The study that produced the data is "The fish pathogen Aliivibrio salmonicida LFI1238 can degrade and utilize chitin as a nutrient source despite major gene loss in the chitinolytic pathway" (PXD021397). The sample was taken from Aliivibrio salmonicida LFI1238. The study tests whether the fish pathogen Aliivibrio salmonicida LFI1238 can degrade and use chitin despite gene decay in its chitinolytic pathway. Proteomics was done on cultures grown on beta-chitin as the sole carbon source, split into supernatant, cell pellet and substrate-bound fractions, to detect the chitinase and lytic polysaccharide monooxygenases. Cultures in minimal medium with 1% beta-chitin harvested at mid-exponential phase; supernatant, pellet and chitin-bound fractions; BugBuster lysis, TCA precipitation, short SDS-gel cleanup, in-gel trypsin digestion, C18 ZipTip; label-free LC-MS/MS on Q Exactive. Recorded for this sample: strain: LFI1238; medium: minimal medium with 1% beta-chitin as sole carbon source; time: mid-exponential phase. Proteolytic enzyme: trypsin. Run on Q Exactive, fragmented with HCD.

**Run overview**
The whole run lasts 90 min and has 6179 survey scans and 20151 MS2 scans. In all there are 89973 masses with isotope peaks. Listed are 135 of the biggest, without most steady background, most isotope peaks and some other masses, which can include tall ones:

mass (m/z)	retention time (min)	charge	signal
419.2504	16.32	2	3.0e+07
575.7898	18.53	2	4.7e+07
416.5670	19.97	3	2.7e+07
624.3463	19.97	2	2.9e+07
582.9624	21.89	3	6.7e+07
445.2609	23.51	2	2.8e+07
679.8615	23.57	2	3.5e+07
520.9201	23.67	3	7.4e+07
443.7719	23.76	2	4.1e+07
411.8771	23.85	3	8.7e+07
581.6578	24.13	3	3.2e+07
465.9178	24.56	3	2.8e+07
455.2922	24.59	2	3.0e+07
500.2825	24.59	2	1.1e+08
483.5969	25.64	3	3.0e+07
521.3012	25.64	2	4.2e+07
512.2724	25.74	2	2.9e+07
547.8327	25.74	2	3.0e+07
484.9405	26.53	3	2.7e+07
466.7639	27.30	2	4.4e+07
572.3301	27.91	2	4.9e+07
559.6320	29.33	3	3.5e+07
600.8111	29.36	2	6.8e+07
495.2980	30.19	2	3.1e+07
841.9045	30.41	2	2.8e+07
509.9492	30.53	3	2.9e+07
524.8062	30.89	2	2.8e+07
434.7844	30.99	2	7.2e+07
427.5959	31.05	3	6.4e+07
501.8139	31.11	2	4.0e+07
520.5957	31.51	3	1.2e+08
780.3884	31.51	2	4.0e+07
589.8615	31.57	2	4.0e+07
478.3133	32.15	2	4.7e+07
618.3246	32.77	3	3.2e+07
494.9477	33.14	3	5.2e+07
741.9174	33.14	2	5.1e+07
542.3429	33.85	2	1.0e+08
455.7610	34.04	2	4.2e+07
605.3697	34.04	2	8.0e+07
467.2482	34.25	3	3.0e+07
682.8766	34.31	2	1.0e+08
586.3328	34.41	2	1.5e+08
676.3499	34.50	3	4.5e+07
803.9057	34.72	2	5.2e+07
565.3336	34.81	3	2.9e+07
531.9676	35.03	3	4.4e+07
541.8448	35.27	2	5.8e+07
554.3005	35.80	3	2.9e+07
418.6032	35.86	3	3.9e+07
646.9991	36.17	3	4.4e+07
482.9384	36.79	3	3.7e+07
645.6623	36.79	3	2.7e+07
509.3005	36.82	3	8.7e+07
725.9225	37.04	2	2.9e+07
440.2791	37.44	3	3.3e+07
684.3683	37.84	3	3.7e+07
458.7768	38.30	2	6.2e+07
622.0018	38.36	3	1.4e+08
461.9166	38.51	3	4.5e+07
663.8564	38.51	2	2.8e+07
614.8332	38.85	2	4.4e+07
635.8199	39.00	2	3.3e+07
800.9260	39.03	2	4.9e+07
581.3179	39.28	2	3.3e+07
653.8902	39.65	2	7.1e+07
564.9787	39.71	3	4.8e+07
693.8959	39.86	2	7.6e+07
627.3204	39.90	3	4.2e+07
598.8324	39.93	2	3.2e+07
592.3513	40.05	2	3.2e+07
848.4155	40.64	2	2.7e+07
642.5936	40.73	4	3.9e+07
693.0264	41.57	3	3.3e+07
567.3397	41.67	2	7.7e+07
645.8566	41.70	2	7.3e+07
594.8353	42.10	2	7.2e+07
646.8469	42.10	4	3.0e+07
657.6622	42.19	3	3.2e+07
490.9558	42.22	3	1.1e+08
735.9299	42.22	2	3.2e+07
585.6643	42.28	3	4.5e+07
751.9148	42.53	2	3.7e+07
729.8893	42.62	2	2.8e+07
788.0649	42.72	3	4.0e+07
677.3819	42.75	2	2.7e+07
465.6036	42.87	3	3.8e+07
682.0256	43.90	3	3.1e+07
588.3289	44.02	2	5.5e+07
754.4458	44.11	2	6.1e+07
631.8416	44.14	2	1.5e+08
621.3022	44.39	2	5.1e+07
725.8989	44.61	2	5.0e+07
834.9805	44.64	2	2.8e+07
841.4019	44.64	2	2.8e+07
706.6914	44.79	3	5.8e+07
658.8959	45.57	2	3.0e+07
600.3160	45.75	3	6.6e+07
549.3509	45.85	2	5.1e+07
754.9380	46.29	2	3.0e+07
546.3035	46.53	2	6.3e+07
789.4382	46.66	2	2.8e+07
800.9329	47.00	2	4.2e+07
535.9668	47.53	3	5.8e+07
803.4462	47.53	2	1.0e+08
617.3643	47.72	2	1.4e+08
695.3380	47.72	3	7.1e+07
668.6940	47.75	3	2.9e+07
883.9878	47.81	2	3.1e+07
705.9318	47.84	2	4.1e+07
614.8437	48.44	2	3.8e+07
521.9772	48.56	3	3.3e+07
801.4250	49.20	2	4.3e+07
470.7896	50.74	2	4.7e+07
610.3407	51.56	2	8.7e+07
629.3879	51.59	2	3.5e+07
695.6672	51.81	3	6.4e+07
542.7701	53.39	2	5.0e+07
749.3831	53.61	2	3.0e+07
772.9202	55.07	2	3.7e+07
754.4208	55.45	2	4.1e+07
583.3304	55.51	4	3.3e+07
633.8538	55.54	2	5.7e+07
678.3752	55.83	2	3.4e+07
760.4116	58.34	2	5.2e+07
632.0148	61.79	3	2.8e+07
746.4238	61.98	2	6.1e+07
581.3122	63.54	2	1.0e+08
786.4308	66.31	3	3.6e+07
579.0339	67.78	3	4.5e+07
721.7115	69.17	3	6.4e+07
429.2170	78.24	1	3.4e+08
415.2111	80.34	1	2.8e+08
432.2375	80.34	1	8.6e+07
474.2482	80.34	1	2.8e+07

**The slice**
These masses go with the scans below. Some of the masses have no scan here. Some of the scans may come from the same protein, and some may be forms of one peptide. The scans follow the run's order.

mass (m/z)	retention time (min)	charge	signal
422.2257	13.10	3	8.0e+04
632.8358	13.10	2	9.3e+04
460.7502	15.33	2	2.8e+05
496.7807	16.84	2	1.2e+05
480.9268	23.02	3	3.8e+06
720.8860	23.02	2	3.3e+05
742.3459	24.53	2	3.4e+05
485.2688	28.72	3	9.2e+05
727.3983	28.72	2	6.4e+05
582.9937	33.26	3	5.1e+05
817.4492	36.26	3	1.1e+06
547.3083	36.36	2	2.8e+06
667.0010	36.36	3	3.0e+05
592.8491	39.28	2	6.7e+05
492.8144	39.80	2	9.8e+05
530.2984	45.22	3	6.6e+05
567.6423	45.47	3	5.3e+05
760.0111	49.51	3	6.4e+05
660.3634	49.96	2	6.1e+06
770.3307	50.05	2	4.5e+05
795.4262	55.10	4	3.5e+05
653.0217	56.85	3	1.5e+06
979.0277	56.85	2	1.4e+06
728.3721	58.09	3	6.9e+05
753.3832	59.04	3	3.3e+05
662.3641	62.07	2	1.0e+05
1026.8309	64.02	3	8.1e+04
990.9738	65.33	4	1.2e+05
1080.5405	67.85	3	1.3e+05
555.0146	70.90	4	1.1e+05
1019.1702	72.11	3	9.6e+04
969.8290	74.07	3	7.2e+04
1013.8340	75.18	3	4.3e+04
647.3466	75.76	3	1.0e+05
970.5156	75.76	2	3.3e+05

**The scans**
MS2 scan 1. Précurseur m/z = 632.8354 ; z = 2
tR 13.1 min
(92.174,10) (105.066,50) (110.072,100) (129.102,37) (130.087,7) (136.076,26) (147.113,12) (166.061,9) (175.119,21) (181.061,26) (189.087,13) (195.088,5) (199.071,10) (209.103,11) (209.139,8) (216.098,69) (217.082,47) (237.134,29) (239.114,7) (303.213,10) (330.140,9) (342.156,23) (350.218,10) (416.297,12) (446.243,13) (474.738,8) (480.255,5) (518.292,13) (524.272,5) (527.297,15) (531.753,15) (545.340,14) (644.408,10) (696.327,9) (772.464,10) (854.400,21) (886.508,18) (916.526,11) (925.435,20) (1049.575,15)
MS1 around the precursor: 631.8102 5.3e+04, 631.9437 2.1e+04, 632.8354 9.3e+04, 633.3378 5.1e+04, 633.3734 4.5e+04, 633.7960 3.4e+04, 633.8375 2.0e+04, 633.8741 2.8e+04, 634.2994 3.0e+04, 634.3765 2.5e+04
Ions assigned:
129.10	y1-H2O
130.09	y1-NH3
136.08	immonium Y
147.11	y1
199.07	b2-NH3
216.10	b2
303.21	y2
416.30	y3
545.34	y4
644.41	y5
772.46	y6
886.51	y7
1049.58	y8
Peptide call: SQYNQVEIRK, 99%
Likely interfering peptide: FGHASATDYAAR, 2+, precursor 633.80. Ions: y1 175.12, b3 342.16, y4 480.26, y6 696.33, y8 854.40, y9 925.44

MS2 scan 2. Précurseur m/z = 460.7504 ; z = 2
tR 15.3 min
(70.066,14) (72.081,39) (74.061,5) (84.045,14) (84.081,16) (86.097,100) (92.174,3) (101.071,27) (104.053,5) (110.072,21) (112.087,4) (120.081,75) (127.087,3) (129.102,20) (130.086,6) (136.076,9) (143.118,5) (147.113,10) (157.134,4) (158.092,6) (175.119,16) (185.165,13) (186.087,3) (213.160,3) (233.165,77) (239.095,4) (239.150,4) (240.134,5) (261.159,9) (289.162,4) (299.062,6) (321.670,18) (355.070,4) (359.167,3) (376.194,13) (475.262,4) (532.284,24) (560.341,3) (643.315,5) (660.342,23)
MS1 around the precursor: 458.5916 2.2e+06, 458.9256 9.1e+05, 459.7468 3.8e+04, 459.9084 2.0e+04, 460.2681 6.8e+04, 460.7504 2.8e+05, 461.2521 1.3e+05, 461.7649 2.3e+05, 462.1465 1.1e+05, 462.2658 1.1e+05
Ions assigned:
72.08	immonium V
84.05	immonium Q-NH3
86.10	immonium L/I
101.07	immonium Q
112.09	immonium R-NH3
120.08	immonium F
158.09	y1-NH3
175.12	y1
186.09	QG internal
233.17	a2
261.16	b2
289.16	y2
321.67	y6-H2O 2+
359.17	y3-NH3
376.19	y3
475.26	y4
532.28	y5
643.32	y6-NH3
660.34	y6
Peptide call: FIQGVSNR, 99%

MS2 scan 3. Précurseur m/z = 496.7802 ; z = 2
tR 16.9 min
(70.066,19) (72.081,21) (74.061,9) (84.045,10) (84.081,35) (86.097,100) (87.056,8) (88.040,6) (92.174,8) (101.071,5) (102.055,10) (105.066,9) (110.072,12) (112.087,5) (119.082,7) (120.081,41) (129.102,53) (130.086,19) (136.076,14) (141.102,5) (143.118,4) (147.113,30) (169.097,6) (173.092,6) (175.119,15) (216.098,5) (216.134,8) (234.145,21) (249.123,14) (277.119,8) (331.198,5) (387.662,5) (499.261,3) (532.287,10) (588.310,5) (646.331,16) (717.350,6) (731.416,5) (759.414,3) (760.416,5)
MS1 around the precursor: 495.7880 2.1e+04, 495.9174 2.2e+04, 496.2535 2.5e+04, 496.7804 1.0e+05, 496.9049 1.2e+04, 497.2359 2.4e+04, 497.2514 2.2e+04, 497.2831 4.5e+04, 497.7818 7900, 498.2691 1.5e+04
Ions assigned:
84.08	immonium K-NH3
86.10	immonium L/I
87.06	immonium N
88.04	immonium D
112.09	immonium R-NH3
120.08	immonium F
129.10	y1-H2O
130.09	y1-NH3
147.11	y1
216.13	y2-H2O
234.15	y2
532.29	b4
646.33	b5
731.42	a6
759.41	b6
Peptide call: RIFDNISK, 99%

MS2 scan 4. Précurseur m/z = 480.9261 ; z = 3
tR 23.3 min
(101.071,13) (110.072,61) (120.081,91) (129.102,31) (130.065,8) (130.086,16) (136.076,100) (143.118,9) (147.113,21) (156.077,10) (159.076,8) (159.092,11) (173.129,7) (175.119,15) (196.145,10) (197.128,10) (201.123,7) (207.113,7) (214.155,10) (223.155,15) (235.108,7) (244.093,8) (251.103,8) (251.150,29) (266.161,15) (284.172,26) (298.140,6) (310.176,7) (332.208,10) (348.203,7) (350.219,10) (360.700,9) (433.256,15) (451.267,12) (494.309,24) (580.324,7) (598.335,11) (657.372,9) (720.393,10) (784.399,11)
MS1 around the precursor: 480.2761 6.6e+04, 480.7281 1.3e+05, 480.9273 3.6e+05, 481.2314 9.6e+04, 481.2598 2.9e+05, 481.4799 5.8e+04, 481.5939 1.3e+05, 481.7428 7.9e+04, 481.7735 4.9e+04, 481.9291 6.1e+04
Ions assigned:
110.07	immonium H
120.08	immonium F
129.10	y1-H2O
130.09	y1-NH3
136.08	immonium Y
147.11	y1
173.13	VT-CO internal
201.12	VT internal
223.16	a2
251.15	b2
266.16	y2-H2O
284.17	y2
332.21	b3-H2O
348.20	PIH internal
350.22	b3
433.26	b4-H2O
451.27	b4
494.31	y4
580.32	b5-H2O
598.34	b5
657.37	y5
784.40	b7
Peptide call: HLVTFADYPIHK, 99%

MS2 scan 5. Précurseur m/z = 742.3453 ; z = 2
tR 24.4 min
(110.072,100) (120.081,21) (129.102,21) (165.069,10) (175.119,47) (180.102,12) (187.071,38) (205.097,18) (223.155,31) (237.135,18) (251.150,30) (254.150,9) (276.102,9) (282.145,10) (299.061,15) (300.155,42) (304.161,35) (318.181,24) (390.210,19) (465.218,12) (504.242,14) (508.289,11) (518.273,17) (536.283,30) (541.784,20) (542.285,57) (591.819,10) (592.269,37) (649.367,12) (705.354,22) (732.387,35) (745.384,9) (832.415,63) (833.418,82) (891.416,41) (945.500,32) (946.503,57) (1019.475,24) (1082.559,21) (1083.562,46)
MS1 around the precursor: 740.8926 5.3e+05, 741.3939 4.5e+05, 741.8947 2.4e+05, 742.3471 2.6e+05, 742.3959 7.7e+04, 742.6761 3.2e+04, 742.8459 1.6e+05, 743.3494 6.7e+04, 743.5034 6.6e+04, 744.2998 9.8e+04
Ions assigned:
120.08	immonium F
175.12	y1
205.10	b2
318.18	b3
390.21	y3
465.22	b4
592.27	y5
705.35	y6
891.42	y8
1019.48	y9
Peptide call: FGLM[+15.9949]QGEISDNTR, 99%
Likely interfering peptide: EGLVHISQIAEER, 2+, precursor 740.89. Ions: b2 187.07, b3 300.16, y2 304.16, y4 504.24, b5 536.28, b6 649.37, y6 745.38, y7 832.42, y8 945.50, y9 1082.56

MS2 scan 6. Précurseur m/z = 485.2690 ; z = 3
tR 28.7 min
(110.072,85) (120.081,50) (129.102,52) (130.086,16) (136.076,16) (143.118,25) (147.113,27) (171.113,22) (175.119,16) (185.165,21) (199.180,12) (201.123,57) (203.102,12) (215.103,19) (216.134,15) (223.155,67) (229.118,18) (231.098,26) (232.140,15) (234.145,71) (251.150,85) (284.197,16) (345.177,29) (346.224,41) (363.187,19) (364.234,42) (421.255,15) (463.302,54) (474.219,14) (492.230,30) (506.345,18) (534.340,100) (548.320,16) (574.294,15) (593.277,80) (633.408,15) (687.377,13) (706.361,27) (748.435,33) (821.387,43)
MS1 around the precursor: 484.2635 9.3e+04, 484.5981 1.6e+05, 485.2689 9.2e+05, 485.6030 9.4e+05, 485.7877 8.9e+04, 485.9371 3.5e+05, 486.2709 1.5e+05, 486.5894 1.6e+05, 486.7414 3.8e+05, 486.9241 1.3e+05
Ions assigned:
110.07	immonium H
129.10	y1-H2O
130.09	y1-NH3
143.12	VA-CO internal
147.11	y1
171.11	VA internal
201.12	DL-CO internal
203.10	TE-CO internal
215.10	VD internal
216.13	y2-H2O
223.16	a2
229.12	DL internal
231.10	TE internal
234.15	y2
251.15	b2
284.20	LVA internal
345.18	y3-H2O
346.22	b3-H2O
363.19	y3
364.23	b3
463.30	b4
474.22	y4-H2O
492.23	y4
506.35	a5
534.34	b5
593.28	y5
633.41	b6
706.36	y6
748.44	b7
821.39	y7
Peptide call: HILVAVDLTEESK, 99%

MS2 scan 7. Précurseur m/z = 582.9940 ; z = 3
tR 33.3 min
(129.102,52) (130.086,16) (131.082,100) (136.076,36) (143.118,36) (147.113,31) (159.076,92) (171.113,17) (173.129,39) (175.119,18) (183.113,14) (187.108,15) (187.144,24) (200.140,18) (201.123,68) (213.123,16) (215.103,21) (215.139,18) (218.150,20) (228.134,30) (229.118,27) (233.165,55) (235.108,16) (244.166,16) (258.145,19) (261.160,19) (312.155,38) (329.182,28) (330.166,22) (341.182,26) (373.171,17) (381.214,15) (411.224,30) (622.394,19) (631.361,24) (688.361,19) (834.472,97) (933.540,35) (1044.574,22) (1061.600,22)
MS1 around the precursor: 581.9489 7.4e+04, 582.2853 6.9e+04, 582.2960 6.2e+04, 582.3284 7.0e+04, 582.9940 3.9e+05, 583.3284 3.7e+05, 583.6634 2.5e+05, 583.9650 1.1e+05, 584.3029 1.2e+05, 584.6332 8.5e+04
Ions assigned:
129.10	y1-H2O
130.09	y1-NH3
131.08	a2
136.08	immonium Y
143.12	AV-CO internal
147.11	y1
159.08	b2
171.11	AV internal
187.11	VD-CO internal
187.14	IT-CO internal
200.14	y2-H2O
201.12	y2-NH3
215.10	VD internal
215.14	IT internal
218.15	y2
228.13	VQ internal
229.12	DI internal
235.11	YA internal
258.15	b3
312.16	VPD internal
329.18	TVQ internal
330.17	DIT internal
341.18	PDK internal
373.17	b4
381.21	y3
622.39	y5
631.36	y11 2+
834.47	y7
933.54	y8
1044.57	y9-NH3
1061.60	y9
Peptide call: SAVDITVQVPDKLYAK, 99%

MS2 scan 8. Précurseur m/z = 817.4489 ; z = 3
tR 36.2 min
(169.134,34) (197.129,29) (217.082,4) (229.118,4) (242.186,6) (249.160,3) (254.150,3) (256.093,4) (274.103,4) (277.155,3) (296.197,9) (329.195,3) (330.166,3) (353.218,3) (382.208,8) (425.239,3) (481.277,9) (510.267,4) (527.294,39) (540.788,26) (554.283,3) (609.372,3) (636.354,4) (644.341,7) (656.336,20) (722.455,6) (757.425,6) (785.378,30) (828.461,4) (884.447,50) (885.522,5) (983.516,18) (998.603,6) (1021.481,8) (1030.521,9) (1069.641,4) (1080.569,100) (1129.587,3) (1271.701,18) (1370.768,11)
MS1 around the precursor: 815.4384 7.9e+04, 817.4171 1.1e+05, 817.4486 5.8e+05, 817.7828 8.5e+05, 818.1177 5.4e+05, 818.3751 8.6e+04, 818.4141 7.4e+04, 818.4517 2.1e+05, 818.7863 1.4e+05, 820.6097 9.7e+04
Ions assigned:
169.13	PV-CO internal
197.13	PV internal
229.12	VE internal
242.19	b2
249.16	YL-CO internal
254.15	PVG internal
256.09	ASD-H2O internal
274.10	ASD internal
277.16	YL internal
296.20	VPV internal
329.20	y3
353.22	b7-NH3 2+
382.21	PVGQ internal
425.24	PVVE internal
481.28	PVGQV internal
510.27	y5-NH3
527.29	y5
540.79	y10 2+
554.28	PVVEE internal
636.35	b12 2+
644.34	PVGQVY internal
656.34	y6
722.46	b7
785.38	y7
884.45	y8
885.52	b8
983.52	y9
998.60	b9
1069.64	b10
1080.57	y10
1271.70	b12
1370.77	b13
Peptide call: IKPVGQVYLASDVPVVEEPTGPR, 99%

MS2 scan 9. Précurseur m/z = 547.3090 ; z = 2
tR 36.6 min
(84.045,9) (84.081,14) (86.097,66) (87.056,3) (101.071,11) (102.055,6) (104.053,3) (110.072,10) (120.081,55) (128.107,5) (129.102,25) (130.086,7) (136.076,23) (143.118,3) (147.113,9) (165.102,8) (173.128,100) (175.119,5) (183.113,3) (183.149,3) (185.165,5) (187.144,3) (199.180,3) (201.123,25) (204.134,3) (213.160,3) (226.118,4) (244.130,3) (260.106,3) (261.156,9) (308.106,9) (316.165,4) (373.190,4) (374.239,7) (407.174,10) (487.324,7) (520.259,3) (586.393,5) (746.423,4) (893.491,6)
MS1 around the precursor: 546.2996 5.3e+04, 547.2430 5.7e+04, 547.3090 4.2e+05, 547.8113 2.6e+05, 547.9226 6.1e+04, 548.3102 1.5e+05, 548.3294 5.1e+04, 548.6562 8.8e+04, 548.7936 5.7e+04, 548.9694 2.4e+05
Ions assigned:
84.08	immonium K-NH3
86.10	immonium L/I
87.06	immonium N
120.08	immonium F
129.10	y1-H2O
130.09	y1-NH3
147.11	y1
173.13	a2
183.11	b2-H2O
185.17	VL-CO internal
201.12	b2
213.16	VL internal
244.13	y2-NH3
260.11	C[+57.0215]V internal
261.16	y2
308.11	FC[+57.0215] internal
373.19	C[+57.0215]VL internal
374.24	y3
407.17	VFC[+57.0215] internal
487.32	y4
520.26	FC[+57.0215]VL internal
586.39	y5
746.42	y6
893.49	y7
Peptide call: TVFC[+57.0215]VLLNK, 99%

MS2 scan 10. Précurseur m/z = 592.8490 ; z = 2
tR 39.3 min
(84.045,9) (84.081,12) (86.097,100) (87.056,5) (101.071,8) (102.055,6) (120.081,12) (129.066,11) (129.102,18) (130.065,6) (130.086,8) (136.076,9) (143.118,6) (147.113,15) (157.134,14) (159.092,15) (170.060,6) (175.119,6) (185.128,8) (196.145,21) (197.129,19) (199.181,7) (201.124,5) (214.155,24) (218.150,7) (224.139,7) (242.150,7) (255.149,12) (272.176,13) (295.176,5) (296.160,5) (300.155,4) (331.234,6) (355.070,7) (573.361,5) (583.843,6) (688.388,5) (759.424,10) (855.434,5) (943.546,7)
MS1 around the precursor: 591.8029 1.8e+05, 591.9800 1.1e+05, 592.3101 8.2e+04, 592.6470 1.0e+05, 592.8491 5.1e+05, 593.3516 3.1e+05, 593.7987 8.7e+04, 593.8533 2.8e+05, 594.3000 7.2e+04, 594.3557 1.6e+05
Ions assigned:
84.05	immonium E-H2O
84.08	immonium K-NH3
86.10	immonium L/I
101.07	a1
102.06	immonium E
129.10	y1-H2O
130.09	y1-NH3
147.11	y1
157.13	IA-CO internal
185.13	IA internal
201.12	y2-NH3
214.16	a2
218.15	y2
224.14	b2-H2O
242.15	b2
295.18	b3-H2O
296.16	b3-NH3
300.16	LAD internal
331.23	y3
573.36	y5
583.84	parent-H2O 2+
688.39	y6
759.42	y7
943.55	y9
Peptide call: QIALADLELAK, 99%

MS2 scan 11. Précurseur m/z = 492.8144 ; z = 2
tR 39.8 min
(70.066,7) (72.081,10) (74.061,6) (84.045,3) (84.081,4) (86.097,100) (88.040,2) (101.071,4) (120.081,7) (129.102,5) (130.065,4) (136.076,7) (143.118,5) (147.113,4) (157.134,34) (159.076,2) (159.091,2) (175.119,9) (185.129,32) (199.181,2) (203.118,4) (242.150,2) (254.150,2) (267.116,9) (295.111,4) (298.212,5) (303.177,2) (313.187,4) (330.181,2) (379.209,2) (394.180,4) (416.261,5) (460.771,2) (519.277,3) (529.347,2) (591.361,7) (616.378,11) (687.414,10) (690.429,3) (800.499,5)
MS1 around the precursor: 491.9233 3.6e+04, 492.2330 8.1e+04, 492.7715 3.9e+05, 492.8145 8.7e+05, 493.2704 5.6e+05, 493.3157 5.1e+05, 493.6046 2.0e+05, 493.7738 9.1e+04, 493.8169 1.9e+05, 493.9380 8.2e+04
Ions assigned:
84.05	immonium Q-NH3
86.10	immonium L/I
101.07	immonium Q
157.13	a2
159.08	AS internal
175.12	y1
185.13	b2
242.15	LQ internal
298.21	b3
303.18	y2
416.26	y3
529.35	y4
616.38	y5
687.41	y6
800.50	y7
Peptide call: LALASLLQR, 99%

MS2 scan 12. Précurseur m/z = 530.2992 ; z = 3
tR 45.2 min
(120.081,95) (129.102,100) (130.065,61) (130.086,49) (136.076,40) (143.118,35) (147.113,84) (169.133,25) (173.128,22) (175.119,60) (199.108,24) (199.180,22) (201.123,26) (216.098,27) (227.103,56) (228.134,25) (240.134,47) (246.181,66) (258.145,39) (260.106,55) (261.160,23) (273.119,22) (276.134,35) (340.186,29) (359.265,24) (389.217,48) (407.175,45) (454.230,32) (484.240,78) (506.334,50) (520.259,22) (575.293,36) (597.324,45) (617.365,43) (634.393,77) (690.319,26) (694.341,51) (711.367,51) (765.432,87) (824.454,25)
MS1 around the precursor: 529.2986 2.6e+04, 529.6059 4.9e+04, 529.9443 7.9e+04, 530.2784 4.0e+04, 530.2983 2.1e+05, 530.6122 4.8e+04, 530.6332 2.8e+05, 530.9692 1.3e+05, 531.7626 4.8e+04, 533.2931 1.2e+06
Ions assigned:
120.08	immonium F
129.10	y1-H2O
130.09	y1-NH3
147.11	y1
199.11	EP-CO internal
227.10	EP internal
228.13	LN internal
240.13	b2-H2O
246.18	y2
258.15	b2
260.11	MQ internal
261.16	FI internal
276.13	QF internal
340.19	PEL internal
359.27	y3
389.22	QFI internal
407.18	MQF internal
454.23	PELN internal
484.24	b4
506.33	y4
520.26	LMQF internal
597.32	b5
617.37	y5-NH3
634.39	y5
694.34	b6-NH3
711.37	b6
765.43	y6
824.45	b7
Peptide call: KEPELNLMQFIVK, 99%

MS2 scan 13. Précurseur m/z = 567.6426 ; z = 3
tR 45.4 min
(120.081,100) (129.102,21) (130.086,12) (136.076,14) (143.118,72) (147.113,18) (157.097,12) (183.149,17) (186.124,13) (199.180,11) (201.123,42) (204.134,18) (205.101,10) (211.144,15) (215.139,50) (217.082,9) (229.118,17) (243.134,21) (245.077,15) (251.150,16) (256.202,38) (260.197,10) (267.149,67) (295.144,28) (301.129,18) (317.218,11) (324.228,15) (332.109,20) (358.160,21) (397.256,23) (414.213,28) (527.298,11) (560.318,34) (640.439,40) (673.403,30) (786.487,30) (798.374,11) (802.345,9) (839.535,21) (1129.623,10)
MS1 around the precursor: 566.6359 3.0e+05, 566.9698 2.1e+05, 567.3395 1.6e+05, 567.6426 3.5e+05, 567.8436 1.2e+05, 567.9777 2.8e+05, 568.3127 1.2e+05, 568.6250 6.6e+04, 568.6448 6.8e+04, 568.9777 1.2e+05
Ions assigned:
129.10	y1-H2O
130.09	y1-NH3
136.08	immonium Y
147.11	y1
215.14	a2
243.13	b2
260.20	y2
332.11	TDD internal
358.16	b3
397.26	y3
414.21	IYH internal
527.30	LIYH internal
560.32	y4
673.40	y5
786.49	y6
802.35	b7
1129.62	y9
Peptide call: IEDLTDDILIYHLK, 99%

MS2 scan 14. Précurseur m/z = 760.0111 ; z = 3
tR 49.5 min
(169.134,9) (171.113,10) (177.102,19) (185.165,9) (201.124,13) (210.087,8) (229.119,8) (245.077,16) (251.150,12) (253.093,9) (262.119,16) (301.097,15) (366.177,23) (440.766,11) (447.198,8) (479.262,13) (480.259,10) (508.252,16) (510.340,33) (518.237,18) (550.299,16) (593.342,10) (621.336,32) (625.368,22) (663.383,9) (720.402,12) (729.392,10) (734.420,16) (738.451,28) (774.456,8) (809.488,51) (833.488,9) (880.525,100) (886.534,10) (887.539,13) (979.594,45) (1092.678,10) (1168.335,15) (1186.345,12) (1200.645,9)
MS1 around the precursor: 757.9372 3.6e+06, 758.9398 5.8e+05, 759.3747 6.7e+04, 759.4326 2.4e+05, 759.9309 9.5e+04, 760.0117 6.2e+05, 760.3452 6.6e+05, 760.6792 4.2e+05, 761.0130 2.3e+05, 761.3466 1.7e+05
Ions assigned:
171.11	VA internal
201.12	ID-CO internal
229.12	ID internal
245.08	DE internal
251.15	HL internal
253.09	DH internal
301.10	b3-H2O
366.18	IDH internal
440.77	y8 2+
479.26	IDHL internal
510.34	y4
625.37	y5
738.45	y6
809.49	y7
880.53	y8
979.59	y9
1092.68	y10
1168.34	b10-H2O
1186.35	b10
Peptide call: GTC[+57.0215]M[+15.9949]NC[+57.0215]SDDELVAAIDHLIK, 90%

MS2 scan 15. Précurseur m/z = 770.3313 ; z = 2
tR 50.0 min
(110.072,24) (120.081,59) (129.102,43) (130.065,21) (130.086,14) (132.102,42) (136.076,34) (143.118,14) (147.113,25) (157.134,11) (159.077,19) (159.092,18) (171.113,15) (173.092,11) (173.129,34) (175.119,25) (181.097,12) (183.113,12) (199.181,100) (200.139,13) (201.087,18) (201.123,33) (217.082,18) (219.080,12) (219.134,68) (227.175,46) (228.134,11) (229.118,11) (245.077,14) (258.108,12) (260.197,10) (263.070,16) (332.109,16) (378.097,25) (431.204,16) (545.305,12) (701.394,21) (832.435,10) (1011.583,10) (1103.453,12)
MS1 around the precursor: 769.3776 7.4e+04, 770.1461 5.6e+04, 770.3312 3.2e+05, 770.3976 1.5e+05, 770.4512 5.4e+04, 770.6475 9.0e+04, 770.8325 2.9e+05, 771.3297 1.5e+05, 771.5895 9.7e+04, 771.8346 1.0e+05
Ions assigned:
132.10	y1
159.09	immonium W
199.18	a2
201.12	y2-H2O
219.13	y2
227.18	b2
332.11	SED internal
378.10	DDM[+15.9949] internal
1103.45	b9
Peptide call: LLSEDEWDDM[+15.9949]ASL, 90%

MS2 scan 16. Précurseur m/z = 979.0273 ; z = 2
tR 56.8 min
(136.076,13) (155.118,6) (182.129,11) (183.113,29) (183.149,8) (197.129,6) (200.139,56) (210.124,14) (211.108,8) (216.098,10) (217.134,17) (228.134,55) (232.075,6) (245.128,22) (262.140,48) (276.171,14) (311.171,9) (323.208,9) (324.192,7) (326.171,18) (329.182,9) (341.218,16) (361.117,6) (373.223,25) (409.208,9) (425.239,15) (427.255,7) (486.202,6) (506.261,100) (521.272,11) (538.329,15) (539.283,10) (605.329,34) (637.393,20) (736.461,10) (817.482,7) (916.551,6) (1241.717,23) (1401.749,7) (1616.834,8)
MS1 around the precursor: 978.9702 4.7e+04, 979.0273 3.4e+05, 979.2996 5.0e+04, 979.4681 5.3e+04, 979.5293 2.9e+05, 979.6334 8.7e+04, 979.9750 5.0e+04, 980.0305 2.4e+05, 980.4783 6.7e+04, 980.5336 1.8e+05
Ions assigned:
197.13	VP internal
200.14	a2
210.12	b2-H2O
211.11	b2-NH3
216.10	NT internal
217.13	PF-CO internal
228.13	b2
245.13	PF internal
262.14	y2
276.17	FK internal
311.17	INT-H2O internal
323.21	b3-H2O
324.19	b3-NH3
326.17	PID internal
329.18	INT internal
341.22	b3
373.22	PFK internal
409.21	y3
425.24	PIDV internal
427.26	DVLV internal
486.20	C[+57.0215]PID internal
506.26	y4
539.28	b5-NH3
605.33	y5
637.39	PIDVLV internal
817.48	y7
916.55	y8
1241.72	y11
1401.75	y12
1616.83	y14
Peptide call: QVINTC[+57.0215]PIDVLVVPFKD, 99%

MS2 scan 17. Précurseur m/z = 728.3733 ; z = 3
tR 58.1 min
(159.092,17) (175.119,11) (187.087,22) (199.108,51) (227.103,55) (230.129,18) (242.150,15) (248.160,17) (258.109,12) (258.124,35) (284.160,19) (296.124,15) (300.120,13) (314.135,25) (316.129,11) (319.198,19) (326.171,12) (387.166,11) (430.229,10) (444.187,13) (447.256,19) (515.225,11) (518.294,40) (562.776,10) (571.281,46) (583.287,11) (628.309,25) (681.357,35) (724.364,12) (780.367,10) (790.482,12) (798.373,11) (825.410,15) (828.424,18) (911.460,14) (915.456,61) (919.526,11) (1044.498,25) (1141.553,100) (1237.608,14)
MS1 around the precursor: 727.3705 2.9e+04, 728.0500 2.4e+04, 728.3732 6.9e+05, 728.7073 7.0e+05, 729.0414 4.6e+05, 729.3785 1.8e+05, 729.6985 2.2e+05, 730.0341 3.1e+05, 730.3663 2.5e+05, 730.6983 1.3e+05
Ions assigned:
159.09	immonium W
199.11	PE-CO internal
227.10	PE internal
230.13	a2
242.15	QL internal
248.16	y2
258.11	EQ internal
258.12	b2
296.12	PES-H2O internal
314.14	PES internal
316.13	WE internal
319.20	y3
387.17	b3
430.23	y4-NH3
444.19	WEQ internal
447.26	y4
515.23	b4
518.29	y5
571.28	y10 2+
628.31	b5
681.36	y6
798.37	b7-H2O
828.42	y7
911.46	b8-H2O
915.46	y8
1044.50	y9
1141.55	y10
1237.61	y11-NH3
Peptide call: AWEQLSTLLPESFYAQATK, 99%

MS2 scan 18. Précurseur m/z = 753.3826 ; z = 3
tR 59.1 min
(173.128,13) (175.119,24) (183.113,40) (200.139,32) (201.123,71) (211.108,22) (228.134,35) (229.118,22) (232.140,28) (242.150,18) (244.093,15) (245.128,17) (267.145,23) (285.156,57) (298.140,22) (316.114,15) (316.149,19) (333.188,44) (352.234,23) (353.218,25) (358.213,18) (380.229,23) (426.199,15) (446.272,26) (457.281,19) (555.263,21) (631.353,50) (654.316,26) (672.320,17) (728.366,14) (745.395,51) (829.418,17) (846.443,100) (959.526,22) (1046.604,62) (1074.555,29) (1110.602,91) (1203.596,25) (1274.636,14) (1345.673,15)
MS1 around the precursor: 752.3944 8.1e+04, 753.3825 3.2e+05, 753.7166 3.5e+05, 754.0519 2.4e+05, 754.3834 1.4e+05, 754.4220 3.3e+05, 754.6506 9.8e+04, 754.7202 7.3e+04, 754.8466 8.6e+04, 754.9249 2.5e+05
Ions assigned:
175.12	y1
201.12	a2
211.11	b2-H2O
229.12	b2
232.14	y2
242.15	IQ internal
244.09	DGA internal
298.14	b3-H2O
316.11	AED internal
316.15	b3
333.19	y3
446.27	y4
631.35	y6
654.32	b7-H2O
672.32	b7
728.37	y7-NH3
745.40	y7
846.44	y8
959.53	y9
1074.56	y10
1203.60	y11
1274.64	y12
1345.67	y13
Peptide call: EVSLDGAIQAAEDITNGQITGR, 99%

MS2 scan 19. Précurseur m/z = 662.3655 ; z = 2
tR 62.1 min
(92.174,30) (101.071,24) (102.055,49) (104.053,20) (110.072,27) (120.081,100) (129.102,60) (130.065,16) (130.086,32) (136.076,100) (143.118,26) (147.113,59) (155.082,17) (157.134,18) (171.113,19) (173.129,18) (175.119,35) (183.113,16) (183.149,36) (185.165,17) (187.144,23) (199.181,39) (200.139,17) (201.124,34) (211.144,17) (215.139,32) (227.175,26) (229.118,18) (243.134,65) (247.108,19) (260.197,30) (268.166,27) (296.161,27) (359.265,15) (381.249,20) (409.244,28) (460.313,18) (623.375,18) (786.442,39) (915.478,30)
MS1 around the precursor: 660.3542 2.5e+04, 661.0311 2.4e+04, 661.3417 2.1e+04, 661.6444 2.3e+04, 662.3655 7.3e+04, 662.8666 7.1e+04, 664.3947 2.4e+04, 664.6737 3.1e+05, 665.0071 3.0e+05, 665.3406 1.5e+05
Ions assigned:
101.07	immonium Q
102.06	immonium E
129.10	y1-H2O
130.09	y1-NH3
136.08	immonium Y
147.11	y1
155.08	a2
260.20	y2
268.17	a3
296.16	b3
359.27	y3
381.25	a4
409.24	b4
460.31	y4
623.38	y5
786.44	y6
915.48	y7
Peptide call: [-17.0265]-QAILEYYTVLK, 99%

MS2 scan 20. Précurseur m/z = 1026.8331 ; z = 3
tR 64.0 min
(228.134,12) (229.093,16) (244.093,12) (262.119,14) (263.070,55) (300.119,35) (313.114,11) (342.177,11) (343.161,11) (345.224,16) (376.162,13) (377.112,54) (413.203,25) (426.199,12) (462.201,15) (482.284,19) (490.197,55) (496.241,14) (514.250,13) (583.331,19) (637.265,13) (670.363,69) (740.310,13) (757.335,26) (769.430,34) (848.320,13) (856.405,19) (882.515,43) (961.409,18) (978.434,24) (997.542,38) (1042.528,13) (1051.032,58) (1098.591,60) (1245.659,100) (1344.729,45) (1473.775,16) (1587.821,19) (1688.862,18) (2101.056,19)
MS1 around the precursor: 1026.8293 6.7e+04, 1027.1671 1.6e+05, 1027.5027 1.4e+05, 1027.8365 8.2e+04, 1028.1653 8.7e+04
Ions assigned:
228.13	NL internal
229.09	NN internal
244.09	NE internal
262.12	FN internal
263.07	b2
300.12	PSD internal
313.11	b3-CH4SO
342.18	NNI internal
343.16	DNL internal
345.22	y3
376.16	FNN internal
377.11	b3
413.20	IPSD internal
426.20	b4-CH4SO
462.20	a4
482.28	y4
490.20	b4
514.25	PSDLT internal
583.33	y5
637.27	b5
670.36	y6
769.43	y7
848.32	b7-NH3
882.52	y8
961.41	b8-NH3
978.43	b8
997.54	y9
1042.53	y19-NH3 2+
1051.03	y19 2+
1098.59	y10
1245.66	y11
1344.73	y12
1473.78	y13
1587.82	y14
1688.86	y15
2101.06	y19
Peptide call: M[+15.9949]DNLFNNIPSDLTNEVFTDLVSTHAVR, 99%

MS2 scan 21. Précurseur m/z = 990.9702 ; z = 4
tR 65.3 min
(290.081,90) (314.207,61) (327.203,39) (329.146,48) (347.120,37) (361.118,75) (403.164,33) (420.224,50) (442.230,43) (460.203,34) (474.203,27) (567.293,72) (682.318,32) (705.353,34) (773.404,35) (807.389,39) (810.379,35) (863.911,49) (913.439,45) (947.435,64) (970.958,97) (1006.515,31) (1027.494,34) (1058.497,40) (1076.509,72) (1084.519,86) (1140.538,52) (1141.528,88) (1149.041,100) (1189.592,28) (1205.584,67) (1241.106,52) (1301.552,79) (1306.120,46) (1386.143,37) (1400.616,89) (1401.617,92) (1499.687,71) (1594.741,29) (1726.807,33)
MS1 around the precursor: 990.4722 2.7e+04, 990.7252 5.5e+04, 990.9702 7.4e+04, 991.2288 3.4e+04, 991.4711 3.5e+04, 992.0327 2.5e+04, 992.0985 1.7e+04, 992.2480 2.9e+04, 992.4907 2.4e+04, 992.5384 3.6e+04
Ions assigned:
290.08	C[+57.0215]E internal
314.21	b3
327.20	VNL internal
329.15	DVN internal
347.12	SSGD internal
361.12	C[+57.0215]EA internal
403.16	ELC[+57.0215] internal
420.22	y3
442.23	NLDV internal
460.20	GHHQ internal
474.20	LC[+57.0215]EA internal
567.29	y4
682.32	y5
773.40	b8
810.38	y6
863.91	y14 2+
913.44	y15 2+
947.44	y7
970.96	y16 2+
1027.49	y17 2+
1058.50	b11-H2O
1076.51	b11
1084.52	y18 2+
1140.54	y19-NH3 2+
1141.53	y9
1149.04	y19 2+
1189.59	b12
1205.58	y20 2+
1241.11	y21 2+
1301.55	y10
1400.62	y11
1401.62	y11 iso1
1499.69	y12
1726.81	y14
Peptide call: TLVSSGDLSSELC[+57.0215]EAIENLDVNLVVC[+57.0215]GHHQDFWSK at M+2, 99%

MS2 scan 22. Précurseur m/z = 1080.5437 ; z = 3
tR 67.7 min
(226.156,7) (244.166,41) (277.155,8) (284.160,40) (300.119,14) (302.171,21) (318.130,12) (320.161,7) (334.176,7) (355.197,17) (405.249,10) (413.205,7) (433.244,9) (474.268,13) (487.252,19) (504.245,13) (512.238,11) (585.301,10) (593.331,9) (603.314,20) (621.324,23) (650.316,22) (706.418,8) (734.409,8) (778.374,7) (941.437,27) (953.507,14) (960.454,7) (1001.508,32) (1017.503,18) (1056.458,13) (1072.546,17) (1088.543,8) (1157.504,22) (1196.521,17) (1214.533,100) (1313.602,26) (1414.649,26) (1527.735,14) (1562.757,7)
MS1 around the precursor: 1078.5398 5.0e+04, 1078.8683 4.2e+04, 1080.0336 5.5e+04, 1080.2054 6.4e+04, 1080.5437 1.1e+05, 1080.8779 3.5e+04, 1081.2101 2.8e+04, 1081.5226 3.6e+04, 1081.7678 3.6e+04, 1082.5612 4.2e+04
Ions assigned: no ion series assigned
Peptide call: no confident match

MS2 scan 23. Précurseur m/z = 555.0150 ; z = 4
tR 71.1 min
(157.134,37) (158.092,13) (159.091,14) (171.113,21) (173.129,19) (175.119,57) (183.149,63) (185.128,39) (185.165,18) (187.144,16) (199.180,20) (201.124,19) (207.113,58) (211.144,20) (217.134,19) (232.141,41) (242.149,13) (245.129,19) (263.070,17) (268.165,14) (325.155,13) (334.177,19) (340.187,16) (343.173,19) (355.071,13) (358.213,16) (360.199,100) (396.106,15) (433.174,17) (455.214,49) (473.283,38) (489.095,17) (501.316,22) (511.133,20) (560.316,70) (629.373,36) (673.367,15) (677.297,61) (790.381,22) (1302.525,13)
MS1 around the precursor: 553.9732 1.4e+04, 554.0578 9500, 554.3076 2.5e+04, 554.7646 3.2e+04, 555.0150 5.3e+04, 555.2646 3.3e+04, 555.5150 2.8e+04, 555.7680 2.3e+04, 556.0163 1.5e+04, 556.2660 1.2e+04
Ions assigned: no ion series assigned
Peptide call: none found

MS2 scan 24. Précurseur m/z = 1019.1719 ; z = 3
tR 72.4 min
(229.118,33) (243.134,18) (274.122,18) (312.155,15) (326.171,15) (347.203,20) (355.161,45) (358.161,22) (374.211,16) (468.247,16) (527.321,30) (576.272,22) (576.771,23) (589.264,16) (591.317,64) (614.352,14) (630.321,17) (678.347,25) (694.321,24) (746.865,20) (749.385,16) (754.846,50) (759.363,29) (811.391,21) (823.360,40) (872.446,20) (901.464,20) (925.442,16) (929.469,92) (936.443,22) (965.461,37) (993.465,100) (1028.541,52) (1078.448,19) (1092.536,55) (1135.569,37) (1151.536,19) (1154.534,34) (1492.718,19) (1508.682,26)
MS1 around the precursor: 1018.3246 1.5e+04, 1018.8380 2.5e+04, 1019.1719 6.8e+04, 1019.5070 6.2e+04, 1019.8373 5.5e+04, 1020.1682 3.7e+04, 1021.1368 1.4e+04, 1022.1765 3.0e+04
Ions assigned:
274.12	b2
527.32	y5-CH4SO
591.32	y5
614.35	y6-CH4SO
678.35	y6
749.39	y7
901.46	y9-CH4SO
965.46	y9
1078.45	b9
1135.57	y11
Peptide call: LC[+57.0215]EFDNVAEVESVLTTLGLSEASPM[+15.9949]VTK, 90%
Likely interfering peptide: IDLPAADPDRVAEEIEDIVGIEAM[+15.9949]EATR, 3+, precursor 1018.84. Ions: b2 229.12, y3 347.20, y6 694.32, y7 823.36, y8 936.44, y9 993.47, y10 1092.54, b14 1492.72

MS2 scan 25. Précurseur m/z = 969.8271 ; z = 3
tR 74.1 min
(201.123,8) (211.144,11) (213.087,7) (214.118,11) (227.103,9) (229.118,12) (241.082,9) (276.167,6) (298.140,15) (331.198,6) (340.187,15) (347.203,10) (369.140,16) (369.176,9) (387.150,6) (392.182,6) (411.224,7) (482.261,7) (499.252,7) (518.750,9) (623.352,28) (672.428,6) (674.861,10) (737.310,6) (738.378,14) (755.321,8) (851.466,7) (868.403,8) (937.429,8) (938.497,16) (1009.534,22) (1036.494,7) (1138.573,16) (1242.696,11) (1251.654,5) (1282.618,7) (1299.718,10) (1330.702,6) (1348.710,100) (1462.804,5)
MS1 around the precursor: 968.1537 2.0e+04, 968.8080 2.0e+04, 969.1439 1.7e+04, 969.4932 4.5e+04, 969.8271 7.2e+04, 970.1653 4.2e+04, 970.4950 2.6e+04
Ions assigned:
201.12	LS internal
211.14	IP internal
227.10	PE internal
229.12	VE internal
241.08	b2-H2O
276.17	y2
298.14	PEA internal
340.19	PLE internal
347.20	y3
369.14	b3-H2O
369.18	PEAA internal
387.15	b3
392.18	VEY internal
411.22	PLEA internal
482.26	PEAAL internal
623.35	y5
674.86	y12 2+
737.31	b7-H2O
738.38	y6
755.32	b7
851.47	y7
868.40	b8
937.43	b9-H2O
938.50	y8
1009.53	y9
1036.49	b10-H2O
1138.57	y10
1251.65	y11
1282.62	b12
1330.70	y12-H2O
1348.71	y12
Peptide call: EEQPEAALSVVEYIPLEASIDYLATR at M+1, 99%

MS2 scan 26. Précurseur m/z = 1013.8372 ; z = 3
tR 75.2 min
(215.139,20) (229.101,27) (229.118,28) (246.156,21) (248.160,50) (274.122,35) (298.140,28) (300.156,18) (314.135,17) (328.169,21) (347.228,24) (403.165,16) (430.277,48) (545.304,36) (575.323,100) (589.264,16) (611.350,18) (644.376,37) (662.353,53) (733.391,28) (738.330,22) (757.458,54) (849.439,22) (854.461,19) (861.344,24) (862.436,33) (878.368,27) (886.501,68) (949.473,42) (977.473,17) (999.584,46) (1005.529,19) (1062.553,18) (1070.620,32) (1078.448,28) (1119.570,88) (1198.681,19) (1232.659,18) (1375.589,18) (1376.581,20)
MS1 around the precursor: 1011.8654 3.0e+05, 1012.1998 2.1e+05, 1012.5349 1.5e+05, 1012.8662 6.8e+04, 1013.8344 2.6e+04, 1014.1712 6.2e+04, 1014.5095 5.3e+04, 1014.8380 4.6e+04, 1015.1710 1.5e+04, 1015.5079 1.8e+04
Relative to scan 24, the neutral mass is about 16.00 Da lighter. The peaks in common include that scan's b2 and b9. Moved by the same mass: scan 24's y5 to 575.32, y6 to 662.35, y7 to 733.39, y9 to 949.47, y11 to 1119.57.
Ions assigned:
215.14	LT internal
229.10	PM internal
229.12	EV internal
248.16	y2
274.12	b2
300.16	VAE internal
328.17	PMV internal
347.23	y3
403.17	b3
575.32	y5
662.35	y6
733.39	y7
861.34	b7-NH3
862.44	y8
878.37	b7
949.47	y9
1062.55	y10
1078.45	b9
1119.57	y11
1232.66	y12
1375.59	b12-H2O
1376.58	b12-NH3
Peptide call: LC[+57.0215]EFDNVAEVESVLTTLGLSEASPMVTK, 99%
Likely interfering peptide: LGVDIDQLLC[+57.0215]SQPDTGEQALEIVDALAR, 3+, precursor 1013.85. Ions: y2 246.16, y4 430.28, y5 545.30, y6 644.38, y7 757.46, b8 854.46, y8 886.50, y9 999.58, y10 1070.62, y11 1198.68

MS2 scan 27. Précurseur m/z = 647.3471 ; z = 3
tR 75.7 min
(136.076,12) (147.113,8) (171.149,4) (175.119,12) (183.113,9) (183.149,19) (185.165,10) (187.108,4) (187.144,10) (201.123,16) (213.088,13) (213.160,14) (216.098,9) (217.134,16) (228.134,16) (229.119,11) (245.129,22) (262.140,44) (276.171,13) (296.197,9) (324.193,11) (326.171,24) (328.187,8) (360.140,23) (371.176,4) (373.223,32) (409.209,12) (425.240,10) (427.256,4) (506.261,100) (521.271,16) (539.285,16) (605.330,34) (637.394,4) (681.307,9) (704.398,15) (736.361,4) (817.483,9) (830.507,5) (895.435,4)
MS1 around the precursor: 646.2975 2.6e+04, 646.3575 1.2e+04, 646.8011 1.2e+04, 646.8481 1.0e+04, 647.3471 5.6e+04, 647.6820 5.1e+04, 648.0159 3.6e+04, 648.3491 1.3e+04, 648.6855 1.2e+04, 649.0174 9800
Against scan 16, the neutral mass is about 17.02 Da lighter. The peaks in common include scan 16's y2, y3, y4, y5 and y7. Moved by the same mass: scan 16's b3 to 324.19.
Ions assigned:
183.11	a2
185.17	VI-CO internal
201.12	ID-CO internal
213.16	VI internal
216.10	NT internal
217.13	PF-CO internal
228.13	IN internal
229.12	ID internal
245.13	PF internal
262.14	y2
276.17	FK internal
296.20	a3
324.19	b3
326.17	PID internal
328.19	IDV internal
371.18	C[+57.0215]PI internal
373.22	PFK internal
409.21	y3
425.24	PIDV internal
427.26	DVLV internal
506.26	y4
521.27	b5-H2O
539.29	b5
605.33	y5
637.39	PIDVLV internal
681.31	b6-H2O
704.40	y6
817.48	y7
Peptide call: [-17.0265]-QVINTC[+57.0215]PIDVLVVPFKD, 99%

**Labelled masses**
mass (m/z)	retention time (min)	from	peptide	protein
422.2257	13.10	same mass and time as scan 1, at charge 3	SQYNQVEIRK	cheW
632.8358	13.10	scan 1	SQYNQVEIRK	cheW
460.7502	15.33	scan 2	FIQGVSNR	cheW
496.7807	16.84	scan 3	RIFDNISK	VSAL_I0533
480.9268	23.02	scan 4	HLVTFADYPIHK	uspA
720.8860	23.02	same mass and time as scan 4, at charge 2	HLVTFADYPIHK	uspA
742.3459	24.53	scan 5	FGLM[+15.9949]QGEISDNTR	cheW
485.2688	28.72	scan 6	HILVAVDLTEESK	uspA
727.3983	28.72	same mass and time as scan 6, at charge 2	HILVAVDLTEESK	uspA
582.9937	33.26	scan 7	SAVDITVQVPDKLYAK	Organic solvent efflux pump (Periplasmic linker protein component) (B6EKF3)
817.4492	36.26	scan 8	IKPVGQVYLASDVPVVEEPTGPR	Cytochrome c (B6EP52)
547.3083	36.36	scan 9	TVFC[+57.0215]VLLNK	VSAL_I0533
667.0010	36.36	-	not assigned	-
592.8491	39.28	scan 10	QIALADLELAK	Organic solvent efflux pump (Periplasmic linker protein component) (B6EKF3)
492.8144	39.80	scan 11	LALASLLQR	mshN
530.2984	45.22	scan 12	KEPELNLMQFIVK	Protein YihD (B6ENZ7)
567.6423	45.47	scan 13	IEDLTDDILIYHLK	Protein YihD (B6ENZ7)
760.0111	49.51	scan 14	GTC[+57.0215]M[+15.9949]NC[+57.0215]SDDELVAAIDHLIK	Cytochrome c (B6EP52)
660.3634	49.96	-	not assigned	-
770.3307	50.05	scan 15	LLSEDEWDDM[+15.9949]ASL	cheW
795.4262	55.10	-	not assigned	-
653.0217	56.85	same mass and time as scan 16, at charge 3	QVINTC[+57.0215]PIDVLVVPFKD	uspA
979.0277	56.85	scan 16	QVINTC[+57.0215]PIDVLVVPFKD	uspA
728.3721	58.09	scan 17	AWEQLSTLLPESFYAQATK	Zinc-binding alcohol dehydrogenase (B6EGU0)
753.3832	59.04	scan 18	EVSLDGAIQAAEDITNGQITGR	Zinc-binding alcohol dehydrogenase (B6EGU0)
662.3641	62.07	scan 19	[-17.0265]-QAILEYYTVLK	mshN
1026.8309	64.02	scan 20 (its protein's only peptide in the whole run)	M[+15.9949]DNLFNNIPSDLTNEVFTDLVSTHAVR	Cupin type-2 domain-containing protein (B6ELV6) (rests on one peptide)
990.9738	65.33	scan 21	TLVSSGDLSSELC[+57.0215]EAIENLDVNLVVC[+57.0215]GHHQDFWSK at M+2	uspA
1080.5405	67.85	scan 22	not assigned	-
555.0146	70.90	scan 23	not assigned	-
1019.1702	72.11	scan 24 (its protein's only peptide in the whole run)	LC[+57.0215]EFDNVAEVESVLTTLGLSEASPM[+15.9949]VTK	VSAL_II0605 (rests on one peptide)
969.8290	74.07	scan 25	EEQPEAALSVVEYIPLEASIDYLATR at M+1	mshN
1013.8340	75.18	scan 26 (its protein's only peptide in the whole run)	LC[+57.0215]EFDNVAEVESVLTTLGLSEASPMVTK	VSAL_II0605 (rests on one peptide)
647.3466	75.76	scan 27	[-17.0265]-QVINTC[+57.0215]PIDVLVVPFKD	uspA
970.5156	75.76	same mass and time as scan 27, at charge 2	[-17.0265]-QVINTC[+57.0215]PIDVLVVPFKD	uspA

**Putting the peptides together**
- Scans 1, 2, 5 and 15: 4 peptides of Chemotaxis protein CheW (cheW, B6EJB3). These scans cover residues 2-11, 77-89, 132-139 and 152-164 of its 164 residues.
- Scans 3 and 9: 2 peptides of Probable Fe(2+)-trafficking protein (VSAL_I0533, B6EMT9). These scans cover residues 4-12 and 29-36 of its 90 residues.
- Scans 4, 6, 16, 21 and 27: 4 peptides of Universal stress protein (uspA, B6EGR5). These scans cover residues 5-17, 72-118 and 125-141 of its 141 residues.
- Scans 7 and 10: 2 peptides of Organic solvent efflux pump (Periplasmic linker protein component) (VSAL_I1352, B6EKF3). These scans cover residues 137-147 and 187-202 of its 359 residues.
- Scans 8 and 14: 2 peptides of Cytochrome c (VSAL_I0093, B6EP52). These scans cover residues 36-58 and 114-133 of its 135 residues.
- Scans 11, 19 and 25: 3 peptides of Type IV pilus, mannose-sensitive hemagglutinin D (MSHN) (mshN, B6EM75). These scans cover residues 184-194 and 238-272 of its 357 residues.
- Scans 12 and 13: 2 peptides of Protein YihD (VSAL_I0047, B6ENZ7). These scans cover residues 19-31 and 42-55 of its 87 residues.
- Scans 17 and 18: 2 peptides of Zinc-binding alcohol dehydrogenase (VSAL_I2972, B6EGU0). These scans cover residues 281-321 of its 326 residues.